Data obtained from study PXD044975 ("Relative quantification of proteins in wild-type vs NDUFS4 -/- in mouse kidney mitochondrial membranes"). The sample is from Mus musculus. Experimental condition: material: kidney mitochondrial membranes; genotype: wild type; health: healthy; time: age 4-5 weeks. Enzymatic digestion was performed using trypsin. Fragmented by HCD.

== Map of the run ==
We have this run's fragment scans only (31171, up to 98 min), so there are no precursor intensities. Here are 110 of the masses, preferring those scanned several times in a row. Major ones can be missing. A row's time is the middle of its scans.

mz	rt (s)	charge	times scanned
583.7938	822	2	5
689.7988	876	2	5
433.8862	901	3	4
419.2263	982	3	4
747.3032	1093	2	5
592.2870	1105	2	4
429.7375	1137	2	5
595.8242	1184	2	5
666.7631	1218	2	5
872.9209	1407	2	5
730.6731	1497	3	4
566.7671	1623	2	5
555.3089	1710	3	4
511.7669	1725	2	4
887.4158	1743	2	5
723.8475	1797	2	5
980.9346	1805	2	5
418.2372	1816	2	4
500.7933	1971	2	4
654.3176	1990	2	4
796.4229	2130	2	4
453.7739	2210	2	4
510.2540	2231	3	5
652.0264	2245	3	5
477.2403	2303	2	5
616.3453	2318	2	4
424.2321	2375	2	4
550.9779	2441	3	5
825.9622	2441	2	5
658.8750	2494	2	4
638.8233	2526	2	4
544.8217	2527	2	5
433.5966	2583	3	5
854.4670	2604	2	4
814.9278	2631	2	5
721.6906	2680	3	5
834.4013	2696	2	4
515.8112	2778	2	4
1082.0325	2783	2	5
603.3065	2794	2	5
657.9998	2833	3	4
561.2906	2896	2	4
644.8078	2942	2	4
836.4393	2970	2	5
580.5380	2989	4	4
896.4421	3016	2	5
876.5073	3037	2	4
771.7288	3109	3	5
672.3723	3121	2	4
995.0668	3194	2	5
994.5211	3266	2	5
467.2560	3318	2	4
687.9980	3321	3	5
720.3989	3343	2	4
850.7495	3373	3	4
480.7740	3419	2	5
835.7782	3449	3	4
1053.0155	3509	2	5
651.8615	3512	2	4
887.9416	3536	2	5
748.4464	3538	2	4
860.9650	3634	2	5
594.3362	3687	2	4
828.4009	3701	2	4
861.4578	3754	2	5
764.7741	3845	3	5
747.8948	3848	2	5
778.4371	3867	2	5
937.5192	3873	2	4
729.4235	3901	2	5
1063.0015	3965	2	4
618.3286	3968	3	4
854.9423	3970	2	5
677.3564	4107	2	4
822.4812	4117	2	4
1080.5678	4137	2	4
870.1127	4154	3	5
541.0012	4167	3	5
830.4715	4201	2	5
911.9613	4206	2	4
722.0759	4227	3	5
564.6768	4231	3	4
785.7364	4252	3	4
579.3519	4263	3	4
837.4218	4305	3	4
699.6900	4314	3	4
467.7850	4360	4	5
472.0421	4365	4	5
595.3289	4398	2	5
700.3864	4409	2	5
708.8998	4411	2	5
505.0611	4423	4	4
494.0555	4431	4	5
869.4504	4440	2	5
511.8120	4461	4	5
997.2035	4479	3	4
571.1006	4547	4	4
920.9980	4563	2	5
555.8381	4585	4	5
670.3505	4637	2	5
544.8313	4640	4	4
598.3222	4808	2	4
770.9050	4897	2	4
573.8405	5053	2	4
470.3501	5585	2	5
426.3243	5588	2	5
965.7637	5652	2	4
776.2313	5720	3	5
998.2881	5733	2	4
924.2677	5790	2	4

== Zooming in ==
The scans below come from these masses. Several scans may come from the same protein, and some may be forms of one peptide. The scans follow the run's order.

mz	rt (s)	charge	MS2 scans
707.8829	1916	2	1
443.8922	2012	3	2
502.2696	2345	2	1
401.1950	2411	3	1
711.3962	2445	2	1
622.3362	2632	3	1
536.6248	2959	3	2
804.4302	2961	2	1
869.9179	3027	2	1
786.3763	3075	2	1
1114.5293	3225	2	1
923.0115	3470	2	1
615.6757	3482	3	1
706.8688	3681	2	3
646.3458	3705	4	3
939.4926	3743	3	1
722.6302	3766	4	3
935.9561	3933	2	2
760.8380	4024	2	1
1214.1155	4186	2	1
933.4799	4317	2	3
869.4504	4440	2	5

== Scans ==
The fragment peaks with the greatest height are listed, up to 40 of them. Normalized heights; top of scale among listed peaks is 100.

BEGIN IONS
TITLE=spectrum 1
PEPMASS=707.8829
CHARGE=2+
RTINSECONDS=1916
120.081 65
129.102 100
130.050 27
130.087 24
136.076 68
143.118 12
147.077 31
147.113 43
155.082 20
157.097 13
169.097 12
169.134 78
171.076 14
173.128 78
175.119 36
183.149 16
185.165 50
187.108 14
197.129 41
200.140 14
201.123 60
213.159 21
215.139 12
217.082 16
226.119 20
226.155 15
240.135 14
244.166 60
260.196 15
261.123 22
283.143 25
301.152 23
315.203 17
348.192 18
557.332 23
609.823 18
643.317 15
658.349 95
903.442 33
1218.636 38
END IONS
Fragment assignments: y1 at 147.113 | y2 at 244.166 | y3 at 315.203 | y5 at 557.332 | y12 at 1218.636 | y12 2+ at 609.823 | y13 2+ at 658.349 | b2 at 197.129 | y1-H2O at 129.102 | y1-NH3 at 130.087 | y2-H2O at 226.155 | a2 at 169.134 | internal PGA at 226.119 | immonium Y at 136.076
Peptide call: VPPGATYTAIEAPK, 0.90
Source protein: NADH dehydrogenase [ubiquinone] iron-sulfur protein 2, mitochondrial (Ndufs2, Q91WD5)

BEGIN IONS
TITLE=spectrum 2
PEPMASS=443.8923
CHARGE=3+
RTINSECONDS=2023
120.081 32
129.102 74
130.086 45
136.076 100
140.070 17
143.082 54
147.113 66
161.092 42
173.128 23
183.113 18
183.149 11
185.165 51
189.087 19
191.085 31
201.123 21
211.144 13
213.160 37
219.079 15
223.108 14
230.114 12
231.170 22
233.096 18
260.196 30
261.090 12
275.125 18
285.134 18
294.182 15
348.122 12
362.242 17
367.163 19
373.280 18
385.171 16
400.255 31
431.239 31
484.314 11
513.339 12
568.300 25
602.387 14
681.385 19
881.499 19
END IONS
Fragment assignments: y1 at 147.113 | y2 at 294.182 | y3 at 431.239 | y4 at 568.300 | y5 at 681.385 | y7 at 881.499 | b2 at 189.087 | y1-H2O at 129.102 | y1-NH3 at 130.086 | a2 at 161.092 | internal SME at 348.122 | immonium F at 120.081
Peptide call: TSMESLIHHFK, 0.99
Source protein: NADH dehydrogenase [ubiquinone] iron-sulfur protein 2, mitochondrial (Ndufs2, Q91WD5)

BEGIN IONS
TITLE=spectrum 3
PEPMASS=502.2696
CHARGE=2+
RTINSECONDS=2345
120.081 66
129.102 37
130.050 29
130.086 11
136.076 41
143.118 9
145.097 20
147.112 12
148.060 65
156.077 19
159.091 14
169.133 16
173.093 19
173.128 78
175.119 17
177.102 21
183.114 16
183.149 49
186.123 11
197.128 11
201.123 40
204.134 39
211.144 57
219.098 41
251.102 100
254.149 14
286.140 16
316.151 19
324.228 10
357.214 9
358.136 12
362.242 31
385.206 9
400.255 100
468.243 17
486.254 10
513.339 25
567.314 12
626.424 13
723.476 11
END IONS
Fragment assignments: y1 at 148.060 | y2 at 219.098 | b2 at 201.123 | b3 at 316.151 | b5 at 486.254 | y1-H2O at 130.050 | b2-H2O at 183.114 | b5-H2O at 468.243 | b6-H2O at 567.314 | a2 at 173.128 | internal DIG at 286.140 | internal GVVT at 357.214 | internal VDIG at 385.206
Peptide call: TVDIGVVTAE, 0.99
Source protein: NADH dehydrogenase [ubiquinone] iron-sulfur protein 2, mitochondrial (Ndufs2, Q91WD5)

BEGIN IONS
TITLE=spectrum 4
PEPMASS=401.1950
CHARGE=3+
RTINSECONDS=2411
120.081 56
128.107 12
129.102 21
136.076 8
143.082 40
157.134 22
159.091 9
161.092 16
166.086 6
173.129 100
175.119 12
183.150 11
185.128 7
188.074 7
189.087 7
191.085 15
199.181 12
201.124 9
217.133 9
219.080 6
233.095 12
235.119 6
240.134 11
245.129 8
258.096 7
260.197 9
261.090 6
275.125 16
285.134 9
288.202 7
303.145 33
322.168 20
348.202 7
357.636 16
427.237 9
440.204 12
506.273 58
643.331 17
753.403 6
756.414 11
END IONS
Compared with scan 2, this peptide measures about 128.09 Da lighter. Recurring here: that scan's b2. Shifted by that mass: scan 2's y2 to 166.086 (y1 here), y3 to 303.145 (y2 here), y4 to 440.204 (y3 here), y7 to 753.403 (y6 here).
Fragment assignments: y1 at 166.086 | y2 at 303.145 | y3 at 440.204 | y6 at 753.403 | b2 at 189.087 | y2-H2O at 285.134 | a2 at 161.092 | immonium F at 120.081
Peptide call: TSMESLIHHF, 0.80
Source protein: NADH dehydrogenase [ubiquinone] iron-sulfur protein 2, mitochondrial (Ndufs2, Q91WD5), if the peptide is right

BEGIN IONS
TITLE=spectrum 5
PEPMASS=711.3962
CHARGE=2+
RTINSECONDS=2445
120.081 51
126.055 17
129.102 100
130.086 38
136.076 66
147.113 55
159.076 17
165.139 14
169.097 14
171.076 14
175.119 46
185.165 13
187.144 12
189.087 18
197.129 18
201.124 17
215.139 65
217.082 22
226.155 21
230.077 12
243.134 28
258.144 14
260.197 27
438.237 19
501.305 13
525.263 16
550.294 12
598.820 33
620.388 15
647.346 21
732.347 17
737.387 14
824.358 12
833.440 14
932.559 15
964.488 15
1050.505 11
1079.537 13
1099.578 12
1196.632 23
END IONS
Fragment assignments: y1 at 147.113 | y2 at 260.197 | y9 at 1099.578 | y9 2+ at 550.294 | y10 at 1196.632 | y10 2+ at 598.820 | y11 2+ at 647.346 | b2 at 226.155 | y1-H2O at 129.102 | y1-NH3 at 130.086
Peptide call: KPPPWNDVDILK, 0.99
Source protein: NADH dehydrogenase [ubiquinone] iron-sulfur protein 2, mitochondrial (Ndufs2, Q91WD5)

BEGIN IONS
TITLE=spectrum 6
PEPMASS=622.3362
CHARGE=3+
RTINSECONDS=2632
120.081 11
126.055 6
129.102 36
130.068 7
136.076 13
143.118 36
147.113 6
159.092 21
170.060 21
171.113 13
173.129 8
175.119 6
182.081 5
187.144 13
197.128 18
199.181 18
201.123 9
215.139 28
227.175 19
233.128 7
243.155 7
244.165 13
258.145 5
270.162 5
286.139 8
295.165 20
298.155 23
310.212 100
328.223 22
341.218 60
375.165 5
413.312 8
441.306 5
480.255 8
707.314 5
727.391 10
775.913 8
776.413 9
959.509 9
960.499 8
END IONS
Fragment assignments: y1 at 147.113 | y12 2+ at 727.391 | y13 2+ at 775.913 | y1-H2O at 129.102 | y2-H2O at 258.145 | y2-NH3 2+ at 130.068 | b2-NH3 at 298.155 | b5-NH3 2+ at 295.165 | immonium W at 159.092 | y13 2+ M+1 at 776.413
Peptide call: WKPPPWNDVDILKEK, 0.60
Source protein: NADH dehydrogenase [ubiquinone] iron-sulfur protein 2, mitochondrial (Ndufs2, Q91WD5), if the peptide is right

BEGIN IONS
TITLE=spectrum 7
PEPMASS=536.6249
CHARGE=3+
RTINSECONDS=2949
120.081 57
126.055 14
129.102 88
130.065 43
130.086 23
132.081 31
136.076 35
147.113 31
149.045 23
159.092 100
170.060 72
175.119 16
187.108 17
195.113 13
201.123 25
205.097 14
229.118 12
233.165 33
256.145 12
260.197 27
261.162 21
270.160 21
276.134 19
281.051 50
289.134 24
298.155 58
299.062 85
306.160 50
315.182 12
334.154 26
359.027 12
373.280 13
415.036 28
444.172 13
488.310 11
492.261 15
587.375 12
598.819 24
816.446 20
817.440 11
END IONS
Compared with scan 5, the neutral mass is about 186.08 Da heavier. Recurring here: that scan's y1, y2 and y10 2+.
Fragment assignments: y1 at 147.113 | y2 at 260.197 | y3 at 373.280 | y4 at 488.310 | y5 at 587.375 | y7 at 816.446 | y10 2+ at 598.819 | b2 at 315.182 | y1-H2O at 129.102 | y1-NH3 at 130.086 | b2-NH3 at 298.155 | b4-NH3 at 492.261 | internal NDVD at 444.172 | immonium W at 159.092
Peptide call: WKPPPWNDVDILK, 0.99
Source protein: NADH dehydrogenase [ubiquinone] iron-sulfur protein 2, mitochondrial (Ndufs2, Q91WD5)

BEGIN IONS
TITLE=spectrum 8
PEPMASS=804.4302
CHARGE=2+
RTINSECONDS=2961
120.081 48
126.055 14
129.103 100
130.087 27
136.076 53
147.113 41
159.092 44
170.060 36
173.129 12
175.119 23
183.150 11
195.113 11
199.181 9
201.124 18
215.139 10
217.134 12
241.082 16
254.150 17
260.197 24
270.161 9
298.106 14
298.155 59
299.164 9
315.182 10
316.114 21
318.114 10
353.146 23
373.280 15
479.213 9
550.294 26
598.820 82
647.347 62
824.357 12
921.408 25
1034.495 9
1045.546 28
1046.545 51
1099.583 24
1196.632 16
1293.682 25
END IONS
The same neutral mass as scan 7, at another charge and at about the same time. Shared peaks include scan 7's b2, y1, y2, y3 and y10 2+.
Fragment assignments: y1 at 147.113 | y2 at 260.197 | y3 at 373.280 | y9 at 1099.583 | y9 2+ at 550.294 | y10 at 1196.632 | y10 2+ at 598.820 | y11 at 1293.682 | y11 2+ at 647.347 | b2 at 315.182 | y1-H2O at 129.103 | y1-NH3 at 130.087 | b2-NH3 at 298.155 | internal PP at 195.113 | immonium W at 159.092
Peptide call: WKPPPWNDVDILK, 0.99
Source protein: NADH dehydrogenase [ubiquinone] iron-sulfur protein 2, mitochondrial (Ndufs2, Q91WD5)

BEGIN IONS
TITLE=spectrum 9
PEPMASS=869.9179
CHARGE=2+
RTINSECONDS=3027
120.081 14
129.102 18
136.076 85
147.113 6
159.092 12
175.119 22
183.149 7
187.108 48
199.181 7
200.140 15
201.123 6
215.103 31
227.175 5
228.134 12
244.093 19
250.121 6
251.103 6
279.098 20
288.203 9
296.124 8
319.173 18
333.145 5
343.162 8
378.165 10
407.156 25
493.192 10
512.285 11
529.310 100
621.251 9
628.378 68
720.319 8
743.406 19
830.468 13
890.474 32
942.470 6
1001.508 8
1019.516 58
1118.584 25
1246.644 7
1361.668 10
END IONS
Fragment assignments: y1 at 175.119 | y3 at 319.173 | y5 at 529.310 | y6 at 628.378 | y7 at 743.406 | y8 at 890.474 | y9 at 1019.516 | y10 at 1118.584 | y11 at 1246.644 | y12 at 1361.668 | b2 at 215.103 | b3 at 378.165 | b4 at 493.192 | b5 at 621.251 | b6 at 720.319 | y5-NH3 at 512.285 | y9-H2O at 1001.508 | a2 at 187.108 | internal QV-CO at 200.140 | internal QV at 228.134 | internal DQ at 244.093 | internal YD-CO at 251.103 | internal YD at 279.098 | internal DQV at 343.162 | internal YDQ at 407.156 | immonium F at 120.081 | immonium Y at 136.076
Peptide call: DVYDQVEFDVPIGSR, 0.99
Source protein: NADH dehydrogenase [ubiquinone] iron-sulfur protein 2, mitochondrial (Ndufs2, Q91WD5)

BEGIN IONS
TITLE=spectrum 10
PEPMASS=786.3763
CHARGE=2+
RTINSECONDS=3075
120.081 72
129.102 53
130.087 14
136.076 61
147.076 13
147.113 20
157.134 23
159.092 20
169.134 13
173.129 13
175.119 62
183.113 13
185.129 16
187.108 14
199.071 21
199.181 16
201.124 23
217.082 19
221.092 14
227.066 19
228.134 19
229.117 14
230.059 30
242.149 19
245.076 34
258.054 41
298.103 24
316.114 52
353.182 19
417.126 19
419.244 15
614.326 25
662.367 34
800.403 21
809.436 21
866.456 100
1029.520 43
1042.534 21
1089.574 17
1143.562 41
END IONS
Fragment assignments: y1 at 175.119 | y3 at 419.244 | y6 at 662.367 | y7 at 809.436 | y8 at 866.456 | y9 at 1029.520 | y10 at 1143.562 | b2 at 245.076 | b3 at 316.114 | b2-H2O at 227.066 | b3-H2O at 298.103 | a2 at 217.082 | internal AL-CO at 157.134 | internal AL at 185.129 | internal YG at 221.092 | internal LN at 228.134 | immonium F at 120.081 | immonium Y at 136.076
Peptide call: EDALNYGFSGVMLR, 0.99
Source protein: NADH dehydrogenase [ubiquinone] iron-sulfur protein 2, mitochondrial (Ndufs2, Q91WD5)

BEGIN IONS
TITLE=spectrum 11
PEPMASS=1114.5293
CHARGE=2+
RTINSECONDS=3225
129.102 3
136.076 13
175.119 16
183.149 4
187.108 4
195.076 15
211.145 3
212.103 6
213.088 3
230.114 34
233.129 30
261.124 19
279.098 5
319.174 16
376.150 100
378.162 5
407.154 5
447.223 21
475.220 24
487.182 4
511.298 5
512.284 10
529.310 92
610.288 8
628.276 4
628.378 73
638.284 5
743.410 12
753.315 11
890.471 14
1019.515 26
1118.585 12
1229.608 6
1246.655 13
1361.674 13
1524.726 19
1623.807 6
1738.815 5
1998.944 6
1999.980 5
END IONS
Compared with scan 9, the neutral mass is about 489.22 Da heavier. Shared peaks include that scan's y5, y6, y7, y8, y9, y10, y11 and y12.
Fragment assignments: y1 at 175.119 | y3 at 319.174 | y5 at 529.310 | y6 at 628.378 | y7 at 743.410 | y8 at 890.471 | y9 at 1019.515 | y10 at 1118.585 | y11 at 1246.655 | y12 at 1361.674 | y13 at 1524.726 | y14 at 1623.807 | y15 at 1738.815 | y17 at 1998.944 | b2 at 230.114 | y5-H2O at 511.298 | y5-NH3 at 512.284 | y11-NH3 at 1229.608 | b2-H2O at 212.103 | b2-NH3 at 213.088 | internal PI-CO at 183.149 | internal PI at 211.145 | internal PY-CO at 233.129 | internal PY at 261.124 | internal YD at 279.098 | internal PYD at 376.150 | internal YDQ at 407.154 | internal PYDV at 475.220 | internal PYDVY at 638.284 | internal PYDVYD at 753.315 | immonium Y at 136.076
Peptide call: TQPYDVYDQVEFDVPIGSR, 0.99
Source protein: NADH dehydrogenase [ubiquinone] iron-sulfur protein 2, mitochondrial (Ndufs2, Q91WD5)

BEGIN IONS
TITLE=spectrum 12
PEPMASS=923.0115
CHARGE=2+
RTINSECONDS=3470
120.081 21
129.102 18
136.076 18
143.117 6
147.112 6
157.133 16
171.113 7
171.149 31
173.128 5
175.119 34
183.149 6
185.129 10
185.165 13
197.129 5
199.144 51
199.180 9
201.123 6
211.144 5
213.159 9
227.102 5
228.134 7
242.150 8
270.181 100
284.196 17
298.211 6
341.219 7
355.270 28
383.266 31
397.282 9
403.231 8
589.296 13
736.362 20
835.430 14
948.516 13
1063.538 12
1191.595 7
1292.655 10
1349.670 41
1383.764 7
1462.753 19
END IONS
Fragment assignments: y1 at 175.119 | y3 at 403.231 | y5 at 589.296 | y6 at 736.362 | y7 at 835.430 | y8 at 948.516 | y9 at 1063.538 | y10 at 1191.595 | y11 at 1292.655 | y12 at 1349.670 | y13 at 1462.753 | b2 at 199.144 | b3 at 270.181 | b4 at 383.266 | a2 at 171.149 | a4 at 355.270 | internal VA-CO at 143.117 | internal AI-CO at 157.133 | internal VA at 171.113 | internal AI at 185.129 | internal IV-CO at 185.165 | internal IV at 213.159 | internal VAI at 284.196 | internal AII at 298.211 | internal VAII at 397.282 | immonium F at 120.081
Peptide call: VVAIIGTQDIVFGEIDR, 0.99
Source protein: NADH dehydrogenase [ubiquinone] iron-sulfur protein 2, mitochondrial (Ndufs2, Q91WD5)

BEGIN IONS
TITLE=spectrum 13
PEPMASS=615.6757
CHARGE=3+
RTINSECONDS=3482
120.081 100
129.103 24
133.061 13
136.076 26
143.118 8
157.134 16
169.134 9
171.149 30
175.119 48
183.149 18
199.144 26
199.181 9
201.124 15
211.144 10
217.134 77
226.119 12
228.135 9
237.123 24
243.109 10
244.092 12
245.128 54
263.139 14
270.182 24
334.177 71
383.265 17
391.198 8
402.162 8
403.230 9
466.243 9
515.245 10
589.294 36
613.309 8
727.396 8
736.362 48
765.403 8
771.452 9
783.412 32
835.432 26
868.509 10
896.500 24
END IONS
The same neutral mass as scan 12, in a different charge state and at about the same time. Shared peaks include that scan's b2, b3, b4, y1, y3, y5, y6 and y7.
Fragment assignments: y1 at 175.119 | y3 at 403.230 | y5 at 589.294 | y6 at 736.362 | y7 at 835.432 | b2 at 199.144 | b3 at 270.182 | b4 at 383.265 | y4-NH3 at 515.245 | y8-NH3 2+ at 466.243 | a2 at 171.149 | internal QD at 244.092 | internal GTQD at 402.162 | immonium F at 120.081
Peptide call: VVAIIGTQDIVFGEIDR, 0.99
Source protein: NADH dehydrogenase [ubiquinone] iron-sulfur protein 2, mitochondrial (Ndufs2, Q91WD5)

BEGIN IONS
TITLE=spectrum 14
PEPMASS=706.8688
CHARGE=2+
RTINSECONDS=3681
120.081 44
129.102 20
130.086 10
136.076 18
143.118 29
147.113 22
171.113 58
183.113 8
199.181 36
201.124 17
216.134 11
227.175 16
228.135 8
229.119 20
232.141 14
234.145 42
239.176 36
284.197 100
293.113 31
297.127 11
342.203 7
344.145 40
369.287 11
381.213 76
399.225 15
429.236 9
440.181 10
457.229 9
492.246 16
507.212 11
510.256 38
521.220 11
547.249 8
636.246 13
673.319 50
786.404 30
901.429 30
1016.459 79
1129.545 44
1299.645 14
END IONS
Fragment assignments: y1 at 147.113 | y2 at 234.145 | y3 at 381.213 | y4 at 510.256 | y5 at 673.319 | y6 at 786.404 | y7 at 901.429 | y8 at 1016.459 | y9 at 1129.545 | y11 at 1299.645 | b2 at 171.113 | b3 at 284.197 | y1-H2O at 129.102 | y1-NH3 at 130.086 | y2-H2O at 216.134 | y4-H2O at 492.246 | a2 at 143.118 | internal LL-CO at 199.181 | internal LD-CO at 201.124 | internal LL at 227.175 | internal LD at 229.119 | internal YE at 293.113 | internal LLD at 342.203 | internal LDD at 344.145 | internal GLLD at 399.225 | internal YEF at 440.181 | internal LLDD at 457.229 | internal DDIY at 507.212 | immonium F at 120.081 | immonium Y at 136.076
Peptide call: LGLLDDIYEFSK, 0.99
Source protein: NADH dehydrogenase [ubiquinone] iron-sulfur protein 2, mitochondrial (Ndufs2, Q91WD5)

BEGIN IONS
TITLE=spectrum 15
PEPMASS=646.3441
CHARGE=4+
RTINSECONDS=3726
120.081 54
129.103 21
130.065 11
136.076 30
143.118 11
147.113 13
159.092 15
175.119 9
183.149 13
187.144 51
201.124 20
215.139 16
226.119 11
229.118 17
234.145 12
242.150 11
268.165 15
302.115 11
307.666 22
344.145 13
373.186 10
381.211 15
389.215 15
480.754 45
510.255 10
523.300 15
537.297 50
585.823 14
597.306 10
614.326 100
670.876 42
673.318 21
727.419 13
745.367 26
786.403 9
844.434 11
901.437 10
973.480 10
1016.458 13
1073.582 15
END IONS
Compared with scan 14, the neutral mass is about 1169.62 Da heavier. The peaks in common include scan 14's y1, y2, y3, y4, y5, y6, y7 and y8.
Fragment assignments: y1 at 147.113 | y2 at 234.145 | y3 at 381.211 | y4 at 510.255 | y5 at 673.318 | y6 at 786.403 | y7 at 901.437 | y8 at 1016.458 | b9 2+ at 480.754 | b10 at 1073.582 | b10 2+ at 537.297 | b11 2+ at 585.823 | b13 2+ at 670.876 | b14 2+ at 727.419 | y1-H2O at 129.103 | b3-H2O 2+ at 175.119 | internal DL-CO at 201.124 | internal DL at 229.118 | internal PLG at 268.165 | internal LDD at 344.145 | immonium F at 120.081 | immonium Y at 136.076
Peptide call: IRPGGVHQDLPLGLLDDIYEFSK, 0.99
Source protein: NADH dehydrogenase [ubiquinone] iron-sulfur protein 2, mitochondrial (Ndufs2, Q91WD5)

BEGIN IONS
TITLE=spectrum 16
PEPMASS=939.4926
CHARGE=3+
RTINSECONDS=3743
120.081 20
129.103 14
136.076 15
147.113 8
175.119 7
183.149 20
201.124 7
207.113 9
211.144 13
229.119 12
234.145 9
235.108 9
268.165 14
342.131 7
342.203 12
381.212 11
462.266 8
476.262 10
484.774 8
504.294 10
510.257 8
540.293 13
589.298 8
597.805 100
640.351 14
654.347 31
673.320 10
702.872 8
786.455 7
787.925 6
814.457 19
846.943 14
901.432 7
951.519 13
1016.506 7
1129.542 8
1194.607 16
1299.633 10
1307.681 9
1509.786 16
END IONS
Compared with scan 15, this peptide measures about 234.11 Da heavier. Shared peaks include scan 15's y1, y2, y3, y4, y5 and y7. Shifted by that mass, divided by the ion's charge: that scan's b9 2+ to 597.805 (b11 2+ here), b10 to 1307.681 (b12 here), b10 2+ to 654.347 (b12 2+ here), b11 2+ to 702.872 (b13 2+ here), b13 2+ to 787.925 (b15 2+ here).
Fragment assignments: y1 at 147.113 | y2 at 234.145 | y3 at 381.212 | y4 at 510.257 | y5 at 673.320 | y7 at 901.432 | y9 at 1129.542 | y13 at 1509.786 | b2 at 235.108 | b4 at 504.294 | b8 at 814.457 | b9 at 951.519 | b9 2+ at 476.262 | b10 2+ at 540.293 | b11 at 1194.607 | b11 2+ at 597.805 | b12 at 1307.681 | b12 2+ at 654.347 | b13 2+ at 702.872 | b15 2+ at 787.925 | y1-H2O at 129.103 | b6-H2O at 640.351 | b11-NH3 2+ at 589.298 | a2 at 207.113 | internal LP-CO at 183.149 | internal DL-CO at 201.124 | internal LP at 211.144 | internal DL at 229.119 | internal PLG at 268.165 | internal LLD at 342.203 | immonium F at 120.081 | immonium Y at 136.076
Peptide call: AYIRPGGVHQDLPLGLLDDIYEFSK, 0.99
Source protein: NADH dehydrogenase [ubiquinone] iron-sulfur protein 2, mitochondrial (Ndufs2, Q91WD5)

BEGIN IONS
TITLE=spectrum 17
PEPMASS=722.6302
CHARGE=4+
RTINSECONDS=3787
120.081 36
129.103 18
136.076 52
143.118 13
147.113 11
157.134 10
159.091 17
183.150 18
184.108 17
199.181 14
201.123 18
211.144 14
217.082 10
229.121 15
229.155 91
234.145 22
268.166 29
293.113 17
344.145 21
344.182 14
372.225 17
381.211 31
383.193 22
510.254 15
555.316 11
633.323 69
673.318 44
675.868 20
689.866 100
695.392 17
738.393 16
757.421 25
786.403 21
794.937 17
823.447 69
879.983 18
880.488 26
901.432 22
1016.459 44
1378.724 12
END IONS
Against scan 16, the neutral mass is about 71.04 Da heavier. Recurring here: scan 16's y1, y2, y3, y4, y5 and y7. Shifted by that mass, divided by the ion's charge: scan 16's b11 2+ to 633.323 (b12 2+ here), b12 to 1378.724 (b13 here), b12 2+ to 689.866 (b13 2+ here), b13 2+ to 738.393 (b14 2+ here), b15 2+ to 823.447 (b16 2+ here).
Fragment assignments: y1 at 147.113 | y2 at 234.145 | y3 at 381.211 | y4 at 510.254 | y5 at 673.318 | y6 at 786.403 | y7 at 901.432 | y8 at 1016.459 | b12 2+ at 633.323 | b13 at 1378.724 | b13 2+ at 689.866 | b14 2+ at 738.393 | b15 2+ at 794.937 | b16 2+ at 823.447 | b17 2+ at 879.983 | y1-H2O at 129.103 | internal LP-CO at 183.150 | internal DL-CO at 201.123 | internal LP at 211.144 | internal DL at 229.121 | internal PLG at 268.166 | internal YE at 293.113 | internal LDD at 344.145 | immonium F at 120.081 | immonium Y at 136.076 | b17 2+ M+1 at 880.488
Peptide call: AAYIRPGGVHQDLPLGLLDDIYEFSK, 0.99
Source protein: NADH dehydrogenase [ubiquinone] iron-sulfur protein 2, mitochondrial (Ndufs2, Q91WD5)

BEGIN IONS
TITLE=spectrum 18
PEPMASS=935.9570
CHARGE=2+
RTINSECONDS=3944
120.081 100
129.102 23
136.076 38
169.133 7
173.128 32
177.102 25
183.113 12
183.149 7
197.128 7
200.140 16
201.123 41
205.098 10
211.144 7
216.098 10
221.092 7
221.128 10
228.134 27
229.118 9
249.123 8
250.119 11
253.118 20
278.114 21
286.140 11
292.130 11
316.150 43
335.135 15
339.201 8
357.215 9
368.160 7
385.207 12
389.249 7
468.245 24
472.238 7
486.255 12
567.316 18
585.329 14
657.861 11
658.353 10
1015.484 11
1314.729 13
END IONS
Compared with scan 3, the neutral mass is about 867.37 Da heavier. The peaks in common include scan 3's b2, b3 and b5.
Fragment assignments: y2 at 253.118 | b2 at 201.123 | b3 at 316.150 | b5 at 486.255 | b6 at 585.329 | y3-H2O at 292.130 | b2-H2O at 183.113 | b5-H2O at 468.245 | b6-H2O at 567.316 | a2 at 173.128 | internal GF-CO at 177.102 | internal LN-CO at 200.140 | internal GF at 205.098 | internal YG at 221.092 | internal LN at 228.134 | internal DI at 229.118 | internal NY-CO at 250.119 | internal NY at 278.114 | internal DIG at 286.140 | internal NYG at 335.135 | internal GVVT at 357.215 | internal YGF at 368.160 | internal VDIG at 385.207 | immonium F at 120.081 | immonium Y at 136.076
Peptide call: TVDIGVVTAEDALNYGFS, 0.90
Source protein: NADH dehydrogenase [ubiquinone] iron-sulfur protein 2, mitochondrial (Ndufs2, Q91WD5)

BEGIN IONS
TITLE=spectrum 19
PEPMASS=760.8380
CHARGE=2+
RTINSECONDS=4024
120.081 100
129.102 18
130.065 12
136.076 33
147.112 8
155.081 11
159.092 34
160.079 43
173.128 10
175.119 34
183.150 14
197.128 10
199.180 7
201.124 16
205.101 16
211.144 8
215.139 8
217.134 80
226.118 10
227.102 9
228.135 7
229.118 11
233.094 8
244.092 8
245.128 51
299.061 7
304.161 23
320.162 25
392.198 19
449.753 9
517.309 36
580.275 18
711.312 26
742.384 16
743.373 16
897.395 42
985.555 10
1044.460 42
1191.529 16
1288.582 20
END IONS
Fragment assignments: y1 at 175.119 | y2 at 304.161 | y4 at 580.275 | y5 at 711.312 | y6 at 897.395 | y7 at 1044.460 | y8 at 1191.529 | y9 at 1288.582 | b2 at 233.094 | a2 at 205.101 | internal PF-CO at 217.134 | internal PF at 245.128 | internal PFF at 392.198 | immonium F at 120.081 | immonium W at 159.092
Peptide call: MTPFFWMFEER, 0.99
Source protein: NADH dehydrogenase [ubiquinone] iron-sulfur protein 2, mitochondrial (Ndufs2, Q91WD5)

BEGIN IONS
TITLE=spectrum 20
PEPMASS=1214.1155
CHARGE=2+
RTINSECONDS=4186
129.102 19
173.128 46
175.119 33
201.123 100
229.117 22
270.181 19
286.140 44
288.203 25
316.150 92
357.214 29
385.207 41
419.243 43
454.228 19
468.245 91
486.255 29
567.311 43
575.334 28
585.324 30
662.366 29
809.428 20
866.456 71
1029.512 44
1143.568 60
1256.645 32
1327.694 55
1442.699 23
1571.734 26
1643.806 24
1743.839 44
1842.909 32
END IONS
Against scan 18, this peptide measures about 556.32 Da heavier. The peaks in common include scan 18's b2, b3, b5 and b6. Shifted by that mass: scan 18's y2 to 809.428 (y7 here).
Fragment assignments: y1 at 175.119 | y2 at 288.203 | y3 at 419.243 | y5 at 575.334 | y6 at 662.366 | y7 at 809.428 | y8 at 866.456 | y9 at 1029.512 | y10 at 1143.568 | y11 at 1256.645 | y12 at 1327.694 | y13 at 1442.699 | y16 at 1743.839 | y17 at 1842.909 | b2 at 201.123 | b3 at 316.150 | b5 at 486.255 | b6 at 585.324 | b5-H2O at 468.245 | b6-H2O at 567.311 | a2 at 173.128 | internal DI at 229.117 | internal IGV at 270.181 | internal DIG at 286.140 | internal GVVT at 357.214 | internal VDIG at 385.207
Peptide call: TVDIGVVTAEDALNYGFSGVMLR, 0.99
Source protein: NADH dehydrogenase [ubiquinone] iron-sulfur protein 2, mitochondrial (Ndufs2, Q91WD5)

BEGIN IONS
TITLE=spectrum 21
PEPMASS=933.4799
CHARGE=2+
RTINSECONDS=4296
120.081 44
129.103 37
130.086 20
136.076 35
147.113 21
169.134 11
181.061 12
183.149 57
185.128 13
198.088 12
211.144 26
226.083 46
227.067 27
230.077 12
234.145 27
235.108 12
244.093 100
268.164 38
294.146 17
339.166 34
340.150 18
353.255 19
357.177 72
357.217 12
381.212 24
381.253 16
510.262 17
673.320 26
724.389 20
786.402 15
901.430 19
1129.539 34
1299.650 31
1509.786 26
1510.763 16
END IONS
Compared with scan 14, the neutral mass is about 453.22 Da heavier. Shared peaks include scan 14's y2, y3, y4, y5, y6, y7, y9 and y11.
Fragment assignments: y1 at 147.113 | y2 at 234.145 | y3 at 381.212 | y4 at 510.262 | y5 at 673.320 | y6 at 786.402 | y7 at 901.430 | y9 at 1129.539 | y11 at 1299.650 | y13 at 1509.786 | b2 at 244.093 | b3 at 357.177 | y1-H2O at 129.103 | y1-NH3 at 130.086 | b2-H2O at 226.083 | b2-NH3 at 227.067 | b3-H2O at 339.166 | b3-NH3 at 340.150 | internal LP-CO at 183.149 | internal LP at 211.144 | internal FS at 235.108 | internal PLG at 268.164 | internal LPLG at 381.253 | immonium F at 120.081 | immonium Y at 136.076
Peptide call: QDLPLGLLDDIYEFSK, 0.99
Source protein: NADH dehydrogenase [ubiquinone] iron-sulfur protein 2, mitochondrial (Ndufs2, Q91WD5)

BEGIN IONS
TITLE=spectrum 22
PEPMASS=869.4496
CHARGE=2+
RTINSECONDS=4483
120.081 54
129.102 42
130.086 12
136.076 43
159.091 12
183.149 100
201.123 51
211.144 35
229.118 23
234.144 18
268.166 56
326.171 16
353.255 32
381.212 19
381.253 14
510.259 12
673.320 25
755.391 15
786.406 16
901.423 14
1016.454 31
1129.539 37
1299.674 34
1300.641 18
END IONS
Relative to scan 21, this peptide measures about 128.06 Da lighter. Recurring here: that scan's y2, y3, y4, y5, y6, y7 and y9. Shifted by that mass: that scan's b3 to 229.118 (b2 here).
Fragment assignments: y2 at 234.144 | y3 at 381.212 | y4 at 510.259 | y5 at 673.320 | y6 at 786.406 | y7 at 901.423 | y8 at 1016.454 | y9 at 1129.539 | y13 2+ at 755.391 | b2 at 229.118 | b3 at 326.171 | y1-H2O at 129.102 | y1-NH3 at 130.086 | a2 at 201.123 | internal LP-CO at 183.149 | internal LP at 211.144 | internal PLG at 268.166 | immonium F at 120.081 | immonium Y at 136.076
Peptide call: DLPLGLLDDIYEFSK, 0.99
Source protein: NADH dehydrogenase [ubiquinone] iron-sulfur protein 2, mitochondrial (Ndufs2, Q91WD5)

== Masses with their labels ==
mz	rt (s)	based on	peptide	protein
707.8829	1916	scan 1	VPPGATYTAIEAPK	Ndufs2
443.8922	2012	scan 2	TSMESLIHHFK	Ndufs2
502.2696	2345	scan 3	TVDIGVVTAE	Ndufs2
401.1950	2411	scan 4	TSMESLIHHF (uncertain)	Ndufs2, if the peptide is right
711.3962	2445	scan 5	KPPPWNDVDILK	Ndufs2
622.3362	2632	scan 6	WKPPPWNDVDILKEK (uncertain)	Ndufs2, if the peptide is right
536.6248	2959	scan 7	WKPPPWNDVDILK	Ndufs2
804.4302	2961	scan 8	WKPPPWNDVDILK	Ndufs2
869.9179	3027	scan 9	DVYDQVEFDVPIGSR	Ndufs2
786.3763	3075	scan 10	EDALNYGFSGVMLR	Ndufs2
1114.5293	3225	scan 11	TQPYDVYDQVEFDVPIGSR	Ndufs2
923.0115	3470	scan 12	VVAIIGTQDIVFGEIDR	Ndufs2
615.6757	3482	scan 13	VVAIIGTQDIVFGEIDR	Ndufs2
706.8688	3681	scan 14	LGLLDDIYEFSK	Ndufs2
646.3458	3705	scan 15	IRPGGVHQDLPLGLLDDIYEFSK	Ndufs2
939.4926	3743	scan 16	AYIRPGGVHQDLPLGLLDDIYEFSK	Ndufs2
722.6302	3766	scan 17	AAYIRPGGVHQDLPLGLLDDIYEFSK	Ndufs2
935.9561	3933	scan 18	TVDIGVVTAEDALNYGFS	Ndufs2
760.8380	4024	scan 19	MTPFFWMFEER	Ndufs2
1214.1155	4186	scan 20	TVDIGVVTAEDALNYGFSGVMLR	Ndufs2
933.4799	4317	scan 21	QDLPLGLLDDIYEFSK	Ndufs2
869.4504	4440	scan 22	DLPLGLLDDIYEFSK	Ndufs2

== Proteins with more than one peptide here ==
- Scans 1, 2, 3, 5, 7, 8, 9, 10, 11, 12, 13, 14, 15, 16, 17, 18, 19, 20, 21 and 22: 18 peptides of NADH dehydrogenase [ubiquinone] iron-sulfur protein 2, mitochondrial (Ndufs2, Q91WD5). These scans cover residues 61-73, 197-207, 224-249, 272-294, 305-323, 373-383, 391-404 and 447-463 of its 463 residues. Scans 4 and 6 may belong here too.